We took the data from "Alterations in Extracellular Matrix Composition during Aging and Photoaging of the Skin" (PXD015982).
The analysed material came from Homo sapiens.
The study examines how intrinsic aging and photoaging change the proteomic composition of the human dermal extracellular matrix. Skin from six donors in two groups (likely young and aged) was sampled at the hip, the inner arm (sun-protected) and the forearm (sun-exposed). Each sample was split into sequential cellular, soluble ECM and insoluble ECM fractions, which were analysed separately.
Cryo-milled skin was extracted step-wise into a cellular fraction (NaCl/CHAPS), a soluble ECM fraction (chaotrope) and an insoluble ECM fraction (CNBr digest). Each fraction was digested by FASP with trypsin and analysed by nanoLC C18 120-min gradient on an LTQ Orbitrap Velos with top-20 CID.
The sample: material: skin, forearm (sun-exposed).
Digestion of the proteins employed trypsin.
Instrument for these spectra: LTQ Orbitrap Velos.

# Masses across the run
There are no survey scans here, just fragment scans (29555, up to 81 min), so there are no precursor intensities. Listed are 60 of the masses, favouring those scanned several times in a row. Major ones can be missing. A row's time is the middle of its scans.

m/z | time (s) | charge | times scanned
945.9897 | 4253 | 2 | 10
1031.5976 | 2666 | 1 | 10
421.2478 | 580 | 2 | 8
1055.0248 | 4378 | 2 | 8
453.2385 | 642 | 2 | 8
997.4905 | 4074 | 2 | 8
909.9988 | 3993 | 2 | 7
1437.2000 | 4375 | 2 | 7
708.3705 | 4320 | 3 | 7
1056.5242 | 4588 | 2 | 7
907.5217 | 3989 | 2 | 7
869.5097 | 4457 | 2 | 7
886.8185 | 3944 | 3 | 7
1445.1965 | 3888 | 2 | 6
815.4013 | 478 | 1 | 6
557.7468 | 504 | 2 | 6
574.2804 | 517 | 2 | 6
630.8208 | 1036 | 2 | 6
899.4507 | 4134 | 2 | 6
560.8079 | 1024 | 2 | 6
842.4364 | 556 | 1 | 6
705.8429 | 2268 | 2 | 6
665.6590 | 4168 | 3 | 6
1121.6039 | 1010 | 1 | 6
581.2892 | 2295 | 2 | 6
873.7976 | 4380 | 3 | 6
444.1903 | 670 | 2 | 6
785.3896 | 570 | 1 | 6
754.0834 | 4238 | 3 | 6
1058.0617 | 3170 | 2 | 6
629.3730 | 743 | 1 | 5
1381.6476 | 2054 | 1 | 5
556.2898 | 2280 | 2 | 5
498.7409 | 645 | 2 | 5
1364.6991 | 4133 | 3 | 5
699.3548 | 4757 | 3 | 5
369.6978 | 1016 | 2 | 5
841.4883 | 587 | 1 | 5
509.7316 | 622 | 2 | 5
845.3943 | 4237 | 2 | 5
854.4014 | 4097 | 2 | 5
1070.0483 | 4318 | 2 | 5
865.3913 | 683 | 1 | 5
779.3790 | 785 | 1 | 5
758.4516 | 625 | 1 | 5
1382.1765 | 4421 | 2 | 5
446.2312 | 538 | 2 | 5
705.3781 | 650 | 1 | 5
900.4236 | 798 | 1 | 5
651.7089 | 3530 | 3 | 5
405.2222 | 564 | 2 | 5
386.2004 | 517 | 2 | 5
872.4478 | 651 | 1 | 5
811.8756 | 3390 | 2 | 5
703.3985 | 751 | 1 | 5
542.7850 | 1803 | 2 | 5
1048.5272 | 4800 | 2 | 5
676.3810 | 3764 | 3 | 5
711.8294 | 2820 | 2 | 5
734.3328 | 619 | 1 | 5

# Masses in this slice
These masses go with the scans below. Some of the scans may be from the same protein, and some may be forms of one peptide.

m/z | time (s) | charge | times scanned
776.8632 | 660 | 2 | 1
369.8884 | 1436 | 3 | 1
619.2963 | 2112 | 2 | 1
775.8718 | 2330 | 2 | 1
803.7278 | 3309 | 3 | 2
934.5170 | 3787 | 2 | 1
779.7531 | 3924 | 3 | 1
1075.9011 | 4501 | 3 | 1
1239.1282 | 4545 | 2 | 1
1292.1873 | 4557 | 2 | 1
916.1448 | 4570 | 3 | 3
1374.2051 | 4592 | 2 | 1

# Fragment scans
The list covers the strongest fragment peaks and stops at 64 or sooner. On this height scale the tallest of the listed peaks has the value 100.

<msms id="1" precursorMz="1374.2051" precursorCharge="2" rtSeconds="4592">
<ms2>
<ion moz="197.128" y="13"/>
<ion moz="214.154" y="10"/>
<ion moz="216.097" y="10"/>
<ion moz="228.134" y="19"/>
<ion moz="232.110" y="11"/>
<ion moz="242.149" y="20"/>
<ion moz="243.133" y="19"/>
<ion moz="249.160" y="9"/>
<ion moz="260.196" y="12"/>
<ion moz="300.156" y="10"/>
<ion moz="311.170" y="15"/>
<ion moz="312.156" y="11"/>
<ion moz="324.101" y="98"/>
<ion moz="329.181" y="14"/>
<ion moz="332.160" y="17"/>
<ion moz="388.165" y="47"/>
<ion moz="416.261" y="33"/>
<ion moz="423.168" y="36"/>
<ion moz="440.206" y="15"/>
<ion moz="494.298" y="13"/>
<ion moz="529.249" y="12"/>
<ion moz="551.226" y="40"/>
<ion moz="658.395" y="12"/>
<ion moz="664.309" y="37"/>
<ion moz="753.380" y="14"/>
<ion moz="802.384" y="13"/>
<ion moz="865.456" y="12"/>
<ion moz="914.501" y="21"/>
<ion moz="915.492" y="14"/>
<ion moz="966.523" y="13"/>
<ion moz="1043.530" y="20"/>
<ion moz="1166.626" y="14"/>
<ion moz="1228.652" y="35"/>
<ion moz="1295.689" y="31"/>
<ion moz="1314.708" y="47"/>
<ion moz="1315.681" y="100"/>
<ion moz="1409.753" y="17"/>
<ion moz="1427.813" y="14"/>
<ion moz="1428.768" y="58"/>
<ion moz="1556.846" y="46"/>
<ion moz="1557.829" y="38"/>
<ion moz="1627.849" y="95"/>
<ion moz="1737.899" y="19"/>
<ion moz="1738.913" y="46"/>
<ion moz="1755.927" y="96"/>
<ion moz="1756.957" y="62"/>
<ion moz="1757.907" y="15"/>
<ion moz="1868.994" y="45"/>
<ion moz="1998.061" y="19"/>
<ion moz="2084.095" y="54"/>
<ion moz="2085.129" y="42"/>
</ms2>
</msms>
What it could be:
- YC(cam)VQLSQIQAQISALEEQLQ(deam)QIR (confidence 85%)
- YC(cam)VQLSQIQAQISALEEQ(deam)LQQIR (confidence 5%)
Explained peaks, assuming the first:
mz,ion
416.26,y(3) +QIR
658.40,y(5) +LQ(deam)
915.49,y(7) +EQ
1228.65,y(10) +ALE
1315.68,y(11) +S
1428.77,y(12) +I
1556.85,y(13) +Q
1627.85,y(14) +A
1755.93,y(15) +Q
1868.99,y(16) +I
2084.10,y(18) +SQ
324.10,b(2) +YC(cam)
423.17,b(3) +V
551.23,b(4) +Q
664.31,b(5) +L
1737.90,y(15)-H2O
1738.91,y(15)-NH3
214.15,QL-CO internal
216.10,SQ internal
228.13,VQ internal
242.15,QL internal
243.13,LE internal
311.17,QLS-H2O internal
329.18,QLS internal
388.17,C(cam)VQ internal

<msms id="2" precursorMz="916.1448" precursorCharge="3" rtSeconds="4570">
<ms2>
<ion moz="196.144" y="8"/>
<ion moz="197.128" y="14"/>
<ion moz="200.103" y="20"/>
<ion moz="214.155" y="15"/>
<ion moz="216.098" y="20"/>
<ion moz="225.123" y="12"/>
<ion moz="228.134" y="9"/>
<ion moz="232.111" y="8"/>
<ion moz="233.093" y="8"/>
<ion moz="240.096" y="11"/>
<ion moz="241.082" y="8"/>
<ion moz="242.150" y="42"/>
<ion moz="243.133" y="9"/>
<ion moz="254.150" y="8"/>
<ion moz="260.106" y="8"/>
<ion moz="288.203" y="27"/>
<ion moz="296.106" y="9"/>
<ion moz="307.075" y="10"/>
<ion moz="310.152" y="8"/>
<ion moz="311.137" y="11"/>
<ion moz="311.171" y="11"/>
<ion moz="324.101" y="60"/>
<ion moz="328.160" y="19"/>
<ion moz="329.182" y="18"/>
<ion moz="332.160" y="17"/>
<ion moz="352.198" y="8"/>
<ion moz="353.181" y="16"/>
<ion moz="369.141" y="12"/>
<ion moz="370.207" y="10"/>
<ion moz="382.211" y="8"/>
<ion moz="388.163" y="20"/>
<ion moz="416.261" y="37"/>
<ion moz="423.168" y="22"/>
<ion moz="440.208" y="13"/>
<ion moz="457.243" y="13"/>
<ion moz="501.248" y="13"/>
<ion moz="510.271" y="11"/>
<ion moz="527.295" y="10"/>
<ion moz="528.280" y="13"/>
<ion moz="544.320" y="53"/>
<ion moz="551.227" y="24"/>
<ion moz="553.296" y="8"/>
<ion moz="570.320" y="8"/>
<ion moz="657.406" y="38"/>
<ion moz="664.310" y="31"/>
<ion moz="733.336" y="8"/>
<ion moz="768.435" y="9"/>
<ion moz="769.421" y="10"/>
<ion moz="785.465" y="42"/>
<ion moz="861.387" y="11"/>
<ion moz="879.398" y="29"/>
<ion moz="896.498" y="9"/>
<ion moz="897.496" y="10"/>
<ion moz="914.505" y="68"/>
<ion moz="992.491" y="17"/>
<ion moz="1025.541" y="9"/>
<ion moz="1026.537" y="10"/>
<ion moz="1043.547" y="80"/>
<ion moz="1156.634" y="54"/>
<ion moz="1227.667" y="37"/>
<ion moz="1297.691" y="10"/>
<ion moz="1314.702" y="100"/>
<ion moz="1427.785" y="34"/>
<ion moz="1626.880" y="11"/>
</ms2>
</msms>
Relative to scan 1, this peptide measures about 0.98 Da lighter. Shared peaks include scan 1's b(2), b(3), b(4), b(5) and y(3). Moved by the same mass: that scan's y(5) to 657.41, y(7) to 914.51, y(10) to 1227.67, y(11) to 1314.70, y(12) to 1427.79.
What it could be:
- YC(cam)VQLSQIQAQISALEEQLQQIR (confidence 99%)
Explained peaks:
mz,ion
288.20,y(2) +IR
416.26,y(3) +Q
544.32,y(4) +Q
657.41,y(5) +L
785.47,y(6) +Q
914.51,y(7) +E
1043.55,y(8) +E
1156.63,y(9) +L
1227.67,y(10) +A
1314.70,y(11) +S
1427.79,y(12) +I
1626.88,y(14) +AQ
324.10,b(2) +YC(cam)
423.17,b(3) +V
551.23,b(4) +Q
664.31,b(5) +L
879.40,b(7) +SQ
992.49,b(8) +I
527.30,y(4)-NH3
768.44,y(6)-NH3
896.50,y(7)-H2O
1025.54,y(8)-H2O
769.42,y(13)-H2O^2
733.34,b(6)-H2O
861.39,b(7)-H2O
296.11,a(2)
200.10,QA internal
214.16,QL-CO internal
216.10,SQ internal
225.12,LE-H2O internal
228.13,VQ internal
232.11,C(cam)V-CO internal
242.15,QL internal
243.13,LE internal
260.11,C(cam)V internal
311.17,QLS-H2O internal
328.16,QAQ internal
329.18,QLS internal
370.21,QIQ internal
388.16,C(cam)VQ internal
457.24,QLSQ internal
501.25,C(cam)VQL internal
897.50,y(7)-H2O isotope
1026.54,y(8)-H2O isotope

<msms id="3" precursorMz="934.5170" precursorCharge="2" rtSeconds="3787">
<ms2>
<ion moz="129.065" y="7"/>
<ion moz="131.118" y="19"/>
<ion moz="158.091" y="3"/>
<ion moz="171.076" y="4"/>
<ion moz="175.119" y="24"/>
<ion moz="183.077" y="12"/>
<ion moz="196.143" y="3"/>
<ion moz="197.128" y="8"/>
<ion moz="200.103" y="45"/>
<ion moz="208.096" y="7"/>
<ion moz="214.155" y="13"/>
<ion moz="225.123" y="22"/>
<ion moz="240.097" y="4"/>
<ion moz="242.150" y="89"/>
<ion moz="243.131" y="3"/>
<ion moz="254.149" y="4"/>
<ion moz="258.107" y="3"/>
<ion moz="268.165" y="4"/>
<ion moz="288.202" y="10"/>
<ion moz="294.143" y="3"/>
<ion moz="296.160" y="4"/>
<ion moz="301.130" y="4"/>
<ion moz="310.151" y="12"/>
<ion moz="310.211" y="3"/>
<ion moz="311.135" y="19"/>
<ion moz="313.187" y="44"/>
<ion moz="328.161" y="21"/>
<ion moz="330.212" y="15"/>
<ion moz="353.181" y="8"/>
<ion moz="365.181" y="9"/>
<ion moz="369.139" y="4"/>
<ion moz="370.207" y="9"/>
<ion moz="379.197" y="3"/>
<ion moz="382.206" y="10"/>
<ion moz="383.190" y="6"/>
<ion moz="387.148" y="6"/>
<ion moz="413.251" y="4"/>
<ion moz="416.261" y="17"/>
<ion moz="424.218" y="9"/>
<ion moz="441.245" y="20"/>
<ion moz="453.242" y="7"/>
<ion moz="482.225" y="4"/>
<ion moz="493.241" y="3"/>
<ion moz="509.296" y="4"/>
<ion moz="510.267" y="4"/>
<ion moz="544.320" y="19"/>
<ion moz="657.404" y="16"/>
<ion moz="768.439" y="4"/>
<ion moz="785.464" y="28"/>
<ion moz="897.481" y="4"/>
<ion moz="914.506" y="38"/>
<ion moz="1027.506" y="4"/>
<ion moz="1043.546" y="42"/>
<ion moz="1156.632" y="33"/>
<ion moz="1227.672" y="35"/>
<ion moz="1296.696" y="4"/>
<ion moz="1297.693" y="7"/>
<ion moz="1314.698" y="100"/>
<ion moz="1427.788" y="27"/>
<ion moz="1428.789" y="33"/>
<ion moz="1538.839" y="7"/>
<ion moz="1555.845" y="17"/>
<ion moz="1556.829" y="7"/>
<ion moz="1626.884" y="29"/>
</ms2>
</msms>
Compared with scan 2, the neutral mass is about 878.39 Da lighter. Recurring here: scan 2's y(6), y(7), y(8), y(9), y(10), y(11), y(12) and y(14).
What it could be:
- IQAQISALEEQLQQIR (confidence 99%)
Explained peaks:
mz,ion
175.12,y(1) +R
288.20,y(2) +I
416.26,y(3) +Q
544.32,y(4) +Q
657.40,y(5) +L
785.46,y(6) +Q
914.51,y(7) +E
1043.55,y(8) +E
1156.63,y(9) +L
1227.67,y(10) +A
1314.70,y(11) +S
1427.79,y(12) +I
1555.85,y(13) +Q
1626.88,y(14) +A
242.15,b(2) +IQ
313.19,b(3) +A
441.25,b(4) +Q
158.09,y(1)-NH3
768.44,y(6)-NH3
897.48,y(7)-NH3
1296.70,y(11)-H2O
225.12,b(2)-NH3
296.16,b(3)-NH3
424.22,b(4)-NH3
214.16,a(2)
413.25,a(4)
200.10,QA internal
240.10,EQ-H2O internal
258.11,EQ internal
328.16,QAQ internal
369.14,EEQ-H2O internal
370.21,QLQ internal
387.15,EEQ internal
1428.79,y(12) isotope

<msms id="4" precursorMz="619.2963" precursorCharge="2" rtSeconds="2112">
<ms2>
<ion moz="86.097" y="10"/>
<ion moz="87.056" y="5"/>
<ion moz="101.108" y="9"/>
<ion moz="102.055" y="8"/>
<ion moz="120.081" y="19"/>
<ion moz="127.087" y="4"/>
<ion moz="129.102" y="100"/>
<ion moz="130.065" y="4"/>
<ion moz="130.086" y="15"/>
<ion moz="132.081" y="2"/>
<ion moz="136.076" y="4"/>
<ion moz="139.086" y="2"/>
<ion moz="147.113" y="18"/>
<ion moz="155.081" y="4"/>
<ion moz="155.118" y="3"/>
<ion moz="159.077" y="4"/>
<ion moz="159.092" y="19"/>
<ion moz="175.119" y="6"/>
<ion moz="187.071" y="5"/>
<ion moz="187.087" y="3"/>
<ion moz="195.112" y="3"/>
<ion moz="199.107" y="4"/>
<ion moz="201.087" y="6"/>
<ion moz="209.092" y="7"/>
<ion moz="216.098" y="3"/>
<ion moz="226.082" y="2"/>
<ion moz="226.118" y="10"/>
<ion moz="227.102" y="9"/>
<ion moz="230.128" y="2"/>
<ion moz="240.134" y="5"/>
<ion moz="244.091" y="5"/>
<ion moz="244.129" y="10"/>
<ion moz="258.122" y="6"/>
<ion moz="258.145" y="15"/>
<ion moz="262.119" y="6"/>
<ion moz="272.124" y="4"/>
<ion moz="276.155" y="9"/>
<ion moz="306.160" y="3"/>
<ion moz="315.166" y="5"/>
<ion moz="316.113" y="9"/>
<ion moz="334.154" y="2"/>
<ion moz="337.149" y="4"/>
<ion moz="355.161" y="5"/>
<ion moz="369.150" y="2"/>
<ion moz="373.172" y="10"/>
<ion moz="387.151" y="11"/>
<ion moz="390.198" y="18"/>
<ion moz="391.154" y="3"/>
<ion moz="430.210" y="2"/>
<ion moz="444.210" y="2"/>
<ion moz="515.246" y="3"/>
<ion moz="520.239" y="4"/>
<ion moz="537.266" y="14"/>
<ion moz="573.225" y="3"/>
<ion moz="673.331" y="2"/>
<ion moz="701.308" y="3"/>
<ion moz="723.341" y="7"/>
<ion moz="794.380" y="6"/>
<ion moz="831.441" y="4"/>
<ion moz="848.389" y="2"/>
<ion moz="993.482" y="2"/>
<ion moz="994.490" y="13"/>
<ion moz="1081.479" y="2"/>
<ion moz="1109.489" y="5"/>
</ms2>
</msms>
What it could be:
- KDAEAWFNEK (confidence 99%)
Explained peaks:
mz,ion
147.11,y(1) +K
276.16,y(2) +E
390.20,y(3) +N
537.27,y(4) +F
723.34,y(5) +W
794.38,y(6) +A
1109.49,y(9) +DAE
244.13,b(2) +KD
315.17,b(3) +A
444.21,b(4) +E
515.25,b(5) +A
848.39,b(7) +WF
129.10,y(1)-H2O
130.09,y(1)-NH3
258.15,y(2)-H2O
373.17,y(3)-NH3
520.24,y(4)-NH3
226.12,b(2)-H2O
227.10,b(2)-NH3
101.11,a(1)
159.08,DA-CO internal
187.07,DA internal
201.09,AE internal
216.10,NE-CO internal
226.08,NE-H2O internal
230.13,AW-CO internal
244.09,NE internal
258.12,AW internal
262.12,FN internal
272.12,AEA internal
306.16,WF-CO internal
316.11,DAE internal
334.15,WF internal
387.15,DAEA internal
87.06,N immonium
102.06,E immonium
120.08,F immonium
159.09,W immonium

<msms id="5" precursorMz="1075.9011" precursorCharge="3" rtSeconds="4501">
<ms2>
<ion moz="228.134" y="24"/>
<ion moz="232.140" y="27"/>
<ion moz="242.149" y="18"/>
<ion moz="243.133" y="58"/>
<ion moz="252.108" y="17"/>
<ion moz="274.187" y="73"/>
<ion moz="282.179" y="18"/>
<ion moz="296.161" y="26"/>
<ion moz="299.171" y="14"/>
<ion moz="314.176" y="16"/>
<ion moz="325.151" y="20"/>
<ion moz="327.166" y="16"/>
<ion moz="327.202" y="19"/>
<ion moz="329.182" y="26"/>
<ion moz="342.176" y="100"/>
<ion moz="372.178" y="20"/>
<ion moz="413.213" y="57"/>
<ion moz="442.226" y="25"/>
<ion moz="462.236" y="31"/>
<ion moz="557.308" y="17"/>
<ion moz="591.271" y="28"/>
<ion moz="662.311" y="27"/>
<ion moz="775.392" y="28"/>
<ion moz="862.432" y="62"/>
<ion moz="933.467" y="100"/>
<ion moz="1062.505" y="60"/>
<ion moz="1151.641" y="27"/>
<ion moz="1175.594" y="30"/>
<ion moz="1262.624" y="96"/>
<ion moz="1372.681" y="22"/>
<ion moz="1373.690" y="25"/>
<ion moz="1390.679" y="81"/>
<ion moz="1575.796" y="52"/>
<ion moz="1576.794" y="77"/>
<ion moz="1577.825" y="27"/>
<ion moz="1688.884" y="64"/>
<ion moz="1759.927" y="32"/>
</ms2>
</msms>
What it could be:
- NVQALEIELQSQLALK(cam)QSLEASLAETEGR (confidence 90%)
Explained peaks:
mz,ion
232.14,y(2) +GR
462.24,y(4) +TE
591.27,y(5) +E
662.31,y(6) +A
775.39,y(7) +L
862.43,y(8) +S
933.47,y(9) +A
1062.51,y(10) +E
1175.59,y(11) +L
1262.62,y(12) +S
1390.68,y(13) +Q
1575.80,y(14) +K(cam)
1688.88,y(15) +L
1759.93,y(16) +A
342.18,b(3) +NVQ
413.21,b(4) +A
1372.68,y(13)-H2O
325.15,b(3)-NH3
314.18,a(3)
228.13,VQ internal
242.15,LQ internal
243.13,LE internal
299.17,VQA internal
329.18,LQS internal
372.18,EIE internal
442.23,QALE internal
1373.69,y(13)-H2O isotope
1576.79,y(14) isotope

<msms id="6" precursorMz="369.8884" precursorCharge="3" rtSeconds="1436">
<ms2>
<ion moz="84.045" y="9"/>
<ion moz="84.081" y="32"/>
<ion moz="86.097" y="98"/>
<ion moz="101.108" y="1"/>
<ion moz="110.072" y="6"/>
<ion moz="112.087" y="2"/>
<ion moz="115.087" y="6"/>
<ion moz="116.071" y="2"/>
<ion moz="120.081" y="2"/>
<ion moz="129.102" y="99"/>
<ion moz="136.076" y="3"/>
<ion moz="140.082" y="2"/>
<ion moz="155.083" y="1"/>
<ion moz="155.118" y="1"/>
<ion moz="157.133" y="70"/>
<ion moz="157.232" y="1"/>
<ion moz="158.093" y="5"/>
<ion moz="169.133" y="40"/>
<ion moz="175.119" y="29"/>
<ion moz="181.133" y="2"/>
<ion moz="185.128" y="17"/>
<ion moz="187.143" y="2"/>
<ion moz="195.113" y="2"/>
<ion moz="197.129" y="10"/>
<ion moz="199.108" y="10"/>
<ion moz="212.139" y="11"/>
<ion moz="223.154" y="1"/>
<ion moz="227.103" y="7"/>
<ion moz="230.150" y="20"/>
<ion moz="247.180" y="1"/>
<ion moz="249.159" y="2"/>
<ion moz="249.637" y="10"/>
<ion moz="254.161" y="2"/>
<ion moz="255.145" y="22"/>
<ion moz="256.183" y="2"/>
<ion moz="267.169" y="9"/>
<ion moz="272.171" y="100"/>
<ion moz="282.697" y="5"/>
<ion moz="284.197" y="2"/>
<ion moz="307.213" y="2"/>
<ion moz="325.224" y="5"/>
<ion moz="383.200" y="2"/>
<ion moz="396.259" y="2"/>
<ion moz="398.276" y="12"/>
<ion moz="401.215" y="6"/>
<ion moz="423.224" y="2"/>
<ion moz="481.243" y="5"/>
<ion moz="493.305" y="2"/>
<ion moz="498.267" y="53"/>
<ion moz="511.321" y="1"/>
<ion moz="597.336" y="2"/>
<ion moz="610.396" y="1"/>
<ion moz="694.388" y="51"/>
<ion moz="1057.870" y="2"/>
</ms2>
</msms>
What it could be:
- ALTKPVPEPR (confidence 99%)
Explained peaks:
mz,ion
175.12,y(1) +R
272.17,y(2) +P
401.22,y(3) +E
498.27,y(4) +P
249.64,y(4)^2
597.34,y(5) +V
694.39,y(6) +P
185.13,b(2) +AL
511.32,b(5) +TKP
610.40,b(6) +V
158.09,y(1)-NH3
254.16,y(2)-H2O
255.15,y(2)-NH3
383.20,y(3)-H2O
481.24,y(4)-NH3
396.26,b(4)-H2O
157.13,a(2)
169.13,PV-CO internal
197.13,PV internal
199.11,PE-CO internal
212.14,TK-H2O internal
227.10,PE internal
230.15,TK internal
325.22,KPV internal
423.22,PVPE internal
84.05,E-H2O immonium
84.08,K-NH3 immonium
86.10,L/I immonium
101.11,K immonium
112.09,R-NH3 immonium

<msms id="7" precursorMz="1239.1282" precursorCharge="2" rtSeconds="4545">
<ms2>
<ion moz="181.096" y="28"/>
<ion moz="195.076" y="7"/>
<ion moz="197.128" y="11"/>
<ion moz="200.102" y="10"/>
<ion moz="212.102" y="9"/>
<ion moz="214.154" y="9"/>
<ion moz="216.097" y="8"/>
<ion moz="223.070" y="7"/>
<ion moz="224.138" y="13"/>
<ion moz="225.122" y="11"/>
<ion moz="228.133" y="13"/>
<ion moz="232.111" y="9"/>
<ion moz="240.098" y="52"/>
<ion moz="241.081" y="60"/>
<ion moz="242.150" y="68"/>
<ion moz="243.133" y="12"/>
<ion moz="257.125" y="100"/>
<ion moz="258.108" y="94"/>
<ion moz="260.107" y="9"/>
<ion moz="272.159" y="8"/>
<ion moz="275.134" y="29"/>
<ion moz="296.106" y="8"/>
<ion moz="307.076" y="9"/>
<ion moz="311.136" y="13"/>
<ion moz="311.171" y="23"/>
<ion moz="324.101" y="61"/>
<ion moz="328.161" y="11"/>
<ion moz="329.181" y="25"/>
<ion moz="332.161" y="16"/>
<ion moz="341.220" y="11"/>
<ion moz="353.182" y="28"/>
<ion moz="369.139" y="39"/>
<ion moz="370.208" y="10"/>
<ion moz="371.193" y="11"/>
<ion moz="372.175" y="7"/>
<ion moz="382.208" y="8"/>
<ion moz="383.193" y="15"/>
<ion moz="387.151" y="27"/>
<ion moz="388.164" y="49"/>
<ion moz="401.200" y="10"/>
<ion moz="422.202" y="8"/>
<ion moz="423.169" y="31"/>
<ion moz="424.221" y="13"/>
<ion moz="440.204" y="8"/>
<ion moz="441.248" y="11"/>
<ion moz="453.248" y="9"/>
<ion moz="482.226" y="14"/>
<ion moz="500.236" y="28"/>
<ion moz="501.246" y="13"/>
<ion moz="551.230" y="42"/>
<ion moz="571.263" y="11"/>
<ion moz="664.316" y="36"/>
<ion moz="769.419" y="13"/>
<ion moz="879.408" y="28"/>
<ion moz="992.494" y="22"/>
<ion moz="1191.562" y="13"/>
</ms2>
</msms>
Against scan 2, this peptide measures about 269.17 Da lighter. The peaks in common include that scan's b(2), b(3), b(4), b(5), b(7) and b(8).
What it could be:
- YC(cam)VQLSQIQAQISALEEQLQQ (confidence 85%)
- something else (confidence 15%)
Explained peaks:
mz,ion
275.13,y(2) +QQ
324.10,b(2) +YC(cam)
423.17,b(3) +V
551.23,b(4) +Q
664.32,b(5) +L
879.41,b(7) +SQ
992.49,b(8) +I
1191.56,b(10) +QA
257.13,y(2)-H2O
258.11,y(2)-NH3
370.21,y(3)-H2O
371.19,y(3)-NH3
296.11,a(2)
272.16,ISA internal
311.17,QLS-H2O internal
328.16,QAQ internal
329.18,QLS internal
341.22,VQL internal
369.14,EEQ-H2O internal
372.18,LEE internal
387.15,EEQ internal
388.16,C(cam)VQ internal
441.25,QIQA internal
500.24,LEEQ internal
501.25,C(cam)VQL internal

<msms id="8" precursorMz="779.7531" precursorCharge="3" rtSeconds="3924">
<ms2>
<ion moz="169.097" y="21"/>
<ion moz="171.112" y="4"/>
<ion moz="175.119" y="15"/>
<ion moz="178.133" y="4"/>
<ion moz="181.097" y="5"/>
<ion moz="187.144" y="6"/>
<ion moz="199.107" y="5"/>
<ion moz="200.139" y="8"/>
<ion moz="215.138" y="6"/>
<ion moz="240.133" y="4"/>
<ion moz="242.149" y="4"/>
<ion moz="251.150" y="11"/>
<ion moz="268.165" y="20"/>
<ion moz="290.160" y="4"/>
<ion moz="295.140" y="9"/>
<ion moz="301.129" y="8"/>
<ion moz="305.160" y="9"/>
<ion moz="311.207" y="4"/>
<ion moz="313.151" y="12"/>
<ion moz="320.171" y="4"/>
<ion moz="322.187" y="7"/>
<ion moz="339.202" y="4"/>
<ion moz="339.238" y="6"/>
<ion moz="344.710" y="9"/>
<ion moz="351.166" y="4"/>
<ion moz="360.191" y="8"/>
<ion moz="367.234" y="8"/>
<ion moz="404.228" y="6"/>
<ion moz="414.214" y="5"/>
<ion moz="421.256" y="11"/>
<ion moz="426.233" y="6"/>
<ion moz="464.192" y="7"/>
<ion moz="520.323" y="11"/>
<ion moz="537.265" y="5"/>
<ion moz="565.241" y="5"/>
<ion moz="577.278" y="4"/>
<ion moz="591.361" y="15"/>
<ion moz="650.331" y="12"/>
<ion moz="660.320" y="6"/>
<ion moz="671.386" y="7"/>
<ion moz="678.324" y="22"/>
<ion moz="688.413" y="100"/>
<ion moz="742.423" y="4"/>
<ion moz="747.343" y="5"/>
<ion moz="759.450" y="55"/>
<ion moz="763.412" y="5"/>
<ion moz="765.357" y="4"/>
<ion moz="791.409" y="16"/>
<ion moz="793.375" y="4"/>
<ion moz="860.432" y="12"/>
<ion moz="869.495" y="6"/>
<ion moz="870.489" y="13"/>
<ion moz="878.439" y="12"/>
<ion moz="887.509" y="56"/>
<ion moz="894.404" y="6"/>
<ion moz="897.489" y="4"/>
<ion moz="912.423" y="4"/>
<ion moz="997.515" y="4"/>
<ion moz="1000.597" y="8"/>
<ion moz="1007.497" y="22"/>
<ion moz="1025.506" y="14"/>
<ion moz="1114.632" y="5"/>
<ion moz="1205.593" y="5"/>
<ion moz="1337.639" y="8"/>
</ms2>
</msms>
What it could be:
- ITYYHLSFPTNIQAPAVVFR (confidence 99%)
Explained peaks:
mz,ion
175.12,y(1) +R
322.19,y(2) +F
421.26,y(3) +V
520.32,y(4) +V
591.36,y(5) +A
688.41,y(6) +P
344.71,y(6)^2
759.45,y(7) +A
887.51,y(8) +Q
1000.60,y(9) +I
1114.63,y(10) +N
215.14,b(2) +IT
678.32,b(5) +YYH
791.41,b(6) +L
878.44,b(7) +S
1025.51,b(8) +F
1337.64,b(11) +PTN
305.16,y(2)-NH3
404.23,y(3)-NH3
671.39,y(6)-NH3
742.42,y(7)-NH3
870.49,y(8)-NH3
360.19,b(3)-H2O
660.32,b(5)-H2O
860.43,b(7)-H2O
1007.50,b(8)-H2O
1205.59,b(10)-H2O
187.14,a(2)
650.33,a(5)
763.41,a(6)
997.52,a(8)
169.10,AP internal
171.11,AV internal
181.10,PT-H2O internal
199.11,PT internal
240.13,APA internal
242.15,IQ internal
251.15,HL internal
268.17,PAV internal
295.14,PTN-H2O internal
301.13,YH internal
313.15,PTN internal
339.20,APAV internal
367.23,PAVV internal
414.21,YHL internal
426.23,PTNI internal
464.19,YYH internal
565.24,TYYH internal
577.28,YYHL internal

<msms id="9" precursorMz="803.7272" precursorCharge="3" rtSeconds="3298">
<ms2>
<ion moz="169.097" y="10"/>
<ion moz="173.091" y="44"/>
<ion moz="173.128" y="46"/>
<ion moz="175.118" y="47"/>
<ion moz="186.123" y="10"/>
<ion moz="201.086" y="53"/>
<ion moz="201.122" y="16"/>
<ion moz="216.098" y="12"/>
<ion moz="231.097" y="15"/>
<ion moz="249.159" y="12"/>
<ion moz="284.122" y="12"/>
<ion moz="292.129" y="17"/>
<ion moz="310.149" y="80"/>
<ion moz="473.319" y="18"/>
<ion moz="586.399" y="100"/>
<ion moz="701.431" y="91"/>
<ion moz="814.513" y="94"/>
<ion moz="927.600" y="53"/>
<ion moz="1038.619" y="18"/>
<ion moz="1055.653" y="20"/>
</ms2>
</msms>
What it could be:
- AETEC(cam)QNTEYQQLLDIK(cam)IR (confidence 40%)
- something else (confidence 60%)
Explained peaks:
mz,ion
175.12,y(1) +R
473.32,y(3) +K(cam)I
586.40,y(4) +I
701.43,y(5) +D
814.51,y(6) +L
927.60,y(7) +L
1055.65,y(8) +Q
201.09,b(2) +AE
1038.62,y(8)-NH3
284.12,b(3)-H2O
173.09,a(2)
216.10,NT internal
231.10,ET internal
292.13,YQ internal

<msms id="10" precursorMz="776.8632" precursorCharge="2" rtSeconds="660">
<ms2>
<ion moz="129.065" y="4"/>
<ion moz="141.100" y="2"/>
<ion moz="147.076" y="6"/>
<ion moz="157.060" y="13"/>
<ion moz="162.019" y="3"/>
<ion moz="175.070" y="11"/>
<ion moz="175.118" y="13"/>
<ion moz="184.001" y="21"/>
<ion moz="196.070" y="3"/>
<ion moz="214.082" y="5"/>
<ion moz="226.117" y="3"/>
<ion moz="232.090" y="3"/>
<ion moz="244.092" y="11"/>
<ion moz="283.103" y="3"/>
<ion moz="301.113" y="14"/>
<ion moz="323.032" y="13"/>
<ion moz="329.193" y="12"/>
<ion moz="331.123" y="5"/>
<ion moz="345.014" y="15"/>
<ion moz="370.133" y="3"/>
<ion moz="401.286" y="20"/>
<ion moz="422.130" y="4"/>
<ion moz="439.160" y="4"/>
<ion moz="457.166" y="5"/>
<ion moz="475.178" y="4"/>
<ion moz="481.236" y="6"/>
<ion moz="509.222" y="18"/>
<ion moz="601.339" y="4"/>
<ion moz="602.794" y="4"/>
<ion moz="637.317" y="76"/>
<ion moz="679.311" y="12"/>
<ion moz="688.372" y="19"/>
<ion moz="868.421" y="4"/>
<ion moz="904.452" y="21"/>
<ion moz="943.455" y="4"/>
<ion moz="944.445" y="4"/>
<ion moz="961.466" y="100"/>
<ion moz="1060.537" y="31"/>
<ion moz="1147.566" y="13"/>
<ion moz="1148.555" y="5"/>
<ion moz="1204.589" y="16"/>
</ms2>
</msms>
What it could be:
- SSSSGSVGESSSK(cam)GPR (confidence 70%)
- something else (confidence 30%)
Explained peaks:
mz,ion
175.12,y(1) +R
329.19,y(3) +GP
601.34,y(5) +SK(cam)
688.37,y(6) +S
904.45,y(8) +ES
961.47,y(9) +G
481.24,y(9)^2
1060.54,y(10) +V
1147.57,y(11) +S
1204.59,y(12) +G
602.79,y(12)^2
175.07,b(2) +SS
943.46,y(9)-H2O
944.45,y(9)-NH3
157.06,b(2)-H2O
244.09,b(3)-H2O
331.12,b(4)-H2O
475.18,b(6)-H2O
147.08,a(2)
214.08,SSG-H2O internal
232.09,SSG internal

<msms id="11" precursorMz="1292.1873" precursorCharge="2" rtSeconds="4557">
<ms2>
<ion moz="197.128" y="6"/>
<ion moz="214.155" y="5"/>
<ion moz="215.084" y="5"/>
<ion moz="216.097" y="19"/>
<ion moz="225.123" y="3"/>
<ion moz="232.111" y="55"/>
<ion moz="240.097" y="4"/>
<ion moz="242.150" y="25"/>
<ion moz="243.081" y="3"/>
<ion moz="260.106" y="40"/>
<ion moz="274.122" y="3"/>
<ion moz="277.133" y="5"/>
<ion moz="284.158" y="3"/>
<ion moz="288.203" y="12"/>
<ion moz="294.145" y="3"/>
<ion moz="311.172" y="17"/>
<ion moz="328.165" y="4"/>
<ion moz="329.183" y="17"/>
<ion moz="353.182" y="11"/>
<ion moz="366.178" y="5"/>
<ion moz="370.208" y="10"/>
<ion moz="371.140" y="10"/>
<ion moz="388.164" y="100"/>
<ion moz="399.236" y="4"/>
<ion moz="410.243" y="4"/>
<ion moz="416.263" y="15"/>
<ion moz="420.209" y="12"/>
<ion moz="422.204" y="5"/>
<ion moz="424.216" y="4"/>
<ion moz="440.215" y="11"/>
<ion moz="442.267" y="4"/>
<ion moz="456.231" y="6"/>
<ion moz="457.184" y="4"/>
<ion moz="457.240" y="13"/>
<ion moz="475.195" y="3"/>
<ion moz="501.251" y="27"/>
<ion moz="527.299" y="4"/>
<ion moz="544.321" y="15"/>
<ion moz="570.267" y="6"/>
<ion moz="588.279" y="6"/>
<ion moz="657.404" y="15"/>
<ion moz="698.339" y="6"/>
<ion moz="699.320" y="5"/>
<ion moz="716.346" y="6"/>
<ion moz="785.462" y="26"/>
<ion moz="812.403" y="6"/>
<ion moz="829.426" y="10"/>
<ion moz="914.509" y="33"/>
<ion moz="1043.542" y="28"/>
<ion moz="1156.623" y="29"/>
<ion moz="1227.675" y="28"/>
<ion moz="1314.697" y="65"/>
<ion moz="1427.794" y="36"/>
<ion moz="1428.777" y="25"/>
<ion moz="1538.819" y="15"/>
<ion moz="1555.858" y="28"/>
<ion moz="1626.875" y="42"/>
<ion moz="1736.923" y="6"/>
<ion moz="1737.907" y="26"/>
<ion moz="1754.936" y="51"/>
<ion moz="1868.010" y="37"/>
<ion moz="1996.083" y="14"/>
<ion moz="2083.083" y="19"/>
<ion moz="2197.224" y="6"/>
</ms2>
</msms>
Relative to scan 2, the neutral mass is about 163.05 Da lighter. Recurring here: that scan's y(6), y(7), y(8), y(9), y(10), y(11), y(12) and y(14). Moved by the same mass: that scan's b(4) to 388.16 (b(3) here), b(5) to 501.25 (b(4) here), b(7) to 716.35 (b(6) here), b(8) to 829.43 (b(7) here).
What it could be:
- C(cam)VQLSQIQAQISALEEQLQQIR (confidence 99%)
Explained peaks:
mz,ion
288.20,y(2) +IR
416.26,y(3) +Q
544.32,y(4) +Q
657.40,y(5) +L
785.46,y(6) +Q
914.51,y(7) +E
1043.54,y(8) +E
1156.62,y(9) +L
1227.68,y(10) +A
1314.70,y(11) +S
1427.79,y(12) +I
1555.86,y(13) +Q
1626.88,y(14) +A
1754.94,y(15) +Q
1868.01,y(16) +I
1996.08,y(17) +Q
2083.08,y(18) +S
260.11,b(2) +C(cam)V
388.16,b(3) +Q
501.25,b(4) +L
588.28,b(5) +S
716.35,b(6) +Q
829.43,b(7) +I
399.24,y(3)-NH3
527.30,y(4)-NH3
1538.82,y(13)-NH3
1736.92,y(15)-H2O
1737.91,y(15)-NH3
371.14,b(3)-NH3
570.27,b(5)-H2O
698.34,b(6)-H2O
699.32,b(6)-NH3
812.40,b(7)-NH3
232.11,a(2)
214.16,QL-CO internal
216.10,SQ internal
242.15,QL internal
311.17,QLS-H2O internal
329.18,QLS internal
370.21,QIQ internal
442.27,LSQI internal
457.24,QLSQ internal

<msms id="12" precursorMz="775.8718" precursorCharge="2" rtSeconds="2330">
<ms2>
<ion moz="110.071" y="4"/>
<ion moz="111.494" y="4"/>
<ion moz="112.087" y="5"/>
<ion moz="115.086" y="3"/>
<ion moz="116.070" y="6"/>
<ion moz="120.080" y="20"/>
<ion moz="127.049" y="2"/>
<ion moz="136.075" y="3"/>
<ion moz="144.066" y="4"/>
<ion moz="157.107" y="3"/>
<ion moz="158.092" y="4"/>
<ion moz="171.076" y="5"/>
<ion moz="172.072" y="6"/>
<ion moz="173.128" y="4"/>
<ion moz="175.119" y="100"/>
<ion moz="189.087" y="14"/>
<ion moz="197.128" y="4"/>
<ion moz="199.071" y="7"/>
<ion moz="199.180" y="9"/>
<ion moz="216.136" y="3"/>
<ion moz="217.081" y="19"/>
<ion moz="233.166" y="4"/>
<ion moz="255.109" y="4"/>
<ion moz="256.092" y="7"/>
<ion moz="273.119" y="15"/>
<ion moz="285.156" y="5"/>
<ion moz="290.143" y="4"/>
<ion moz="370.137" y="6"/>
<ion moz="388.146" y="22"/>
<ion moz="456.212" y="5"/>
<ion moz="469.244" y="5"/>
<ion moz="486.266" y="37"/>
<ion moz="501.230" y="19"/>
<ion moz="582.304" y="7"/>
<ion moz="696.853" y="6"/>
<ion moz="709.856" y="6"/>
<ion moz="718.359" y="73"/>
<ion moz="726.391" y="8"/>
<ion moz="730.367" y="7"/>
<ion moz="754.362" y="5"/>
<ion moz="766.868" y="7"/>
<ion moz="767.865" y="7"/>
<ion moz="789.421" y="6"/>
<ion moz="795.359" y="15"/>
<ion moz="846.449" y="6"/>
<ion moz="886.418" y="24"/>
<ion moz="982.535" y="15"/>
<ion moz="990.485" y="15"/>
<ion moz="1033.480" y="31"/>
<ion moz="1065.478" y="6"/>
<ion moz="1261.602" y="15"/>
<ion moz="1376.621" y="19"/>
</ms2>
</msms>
What it could be:
- DTGNLFC(cam)TRPVDR (confidence 99%)
Explained peaks:
mz,ion
175.12,y(1) +R
290.14,y(2) +D
486.27,y(4) +PV
582.30,y(9)^2
718.36,y(12)^2 +TGN
217.08,b(2) +DT
388.15,b(4) +GN
501.23,b(5) +L
1065.48,b(9)
1261.60,b(11) +PV
1376.62,b(12) +D
157.11,y(1)-H2O
158.09,y(1)-NH3
273.12,y(2)-NH3
469.24,y(4)-NH3
726.39,y(6)-NH3
886.42,y(7)-NH3
1033.48,y(8)-NH3
199.07,b(2)-H2O
256.09,b(3)-H2O
370.14,b(4)-H2O
189.09,a(2)
766.87,precursor-H2O^2
172.07,GN internal
197.13,PV internal
285.16,GNL internal
112.09,R-NH3 immonium
120.08,F immonium

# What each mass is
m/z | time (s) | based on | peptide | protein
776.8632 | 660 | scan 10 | SSSSGSVGESSSK(cam)GPR (uncertain) | KRT10 (or a close relative), if the peptide is right
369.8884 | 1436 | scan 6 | ALTKPVPEPR | FBLN1
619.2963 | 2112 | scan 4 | KDAEAWFNEK | KRT10 (or a close relative)
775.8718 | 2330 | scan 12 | DTGNLFC(cam)TRPVDR | DSC3
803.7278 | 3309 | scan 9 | AETEC(cam)QNTEYQQLLDIK(cam)IR (only a guess) | KRT10 (or a close relative), if the peptide is right
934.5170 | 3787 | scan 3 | IQAQISALEEQLQQIR | KRT10 (or a close relative)
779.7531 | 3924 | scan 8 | ITYYHLSFPTNIQAPAVVFR | FBLN1
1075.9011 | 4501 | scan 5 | NVQALEIELQSQLALK(cam)QSLEASLAETEGR | KRT10 (or a close relative)
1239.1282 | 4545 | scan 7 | YC(cam)VQLSQIQAQISALEEQLQQ | KRT10 (or a close relative)
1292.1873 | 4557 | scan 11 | C(cam)VQLSQIQAQISALEEQLQQIR | KRT10 (or a close relative)
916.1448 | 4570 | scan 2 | YC(cam)VQLSQIQAQISALEEQLQQIR | KRT10 (or a close relative)
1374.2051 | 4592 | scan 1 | YC(cam)VQLSQIQAQISALEEQLQ(deam)QIR (site uncertain) | KRT10 (or a close relative)

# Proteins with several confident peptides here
- Scans 1, 2, 3, 4, 5, 7 and 11: 6 peptides of Keratin, type I cytoskeletal 10 (KRT10, P13645). These scans cover residues 334-343 and 371-422 of its 584 residues. 1 of the peptides could also come from a close relative. Scans 9 and 10 may belong here too.
- Scans 6 and 8: 2 peptides of Isoform C of Fibulin-1 (FBLN1, P23142-4). These scans cover residues 586-605 and 643-652 of its 683 residues.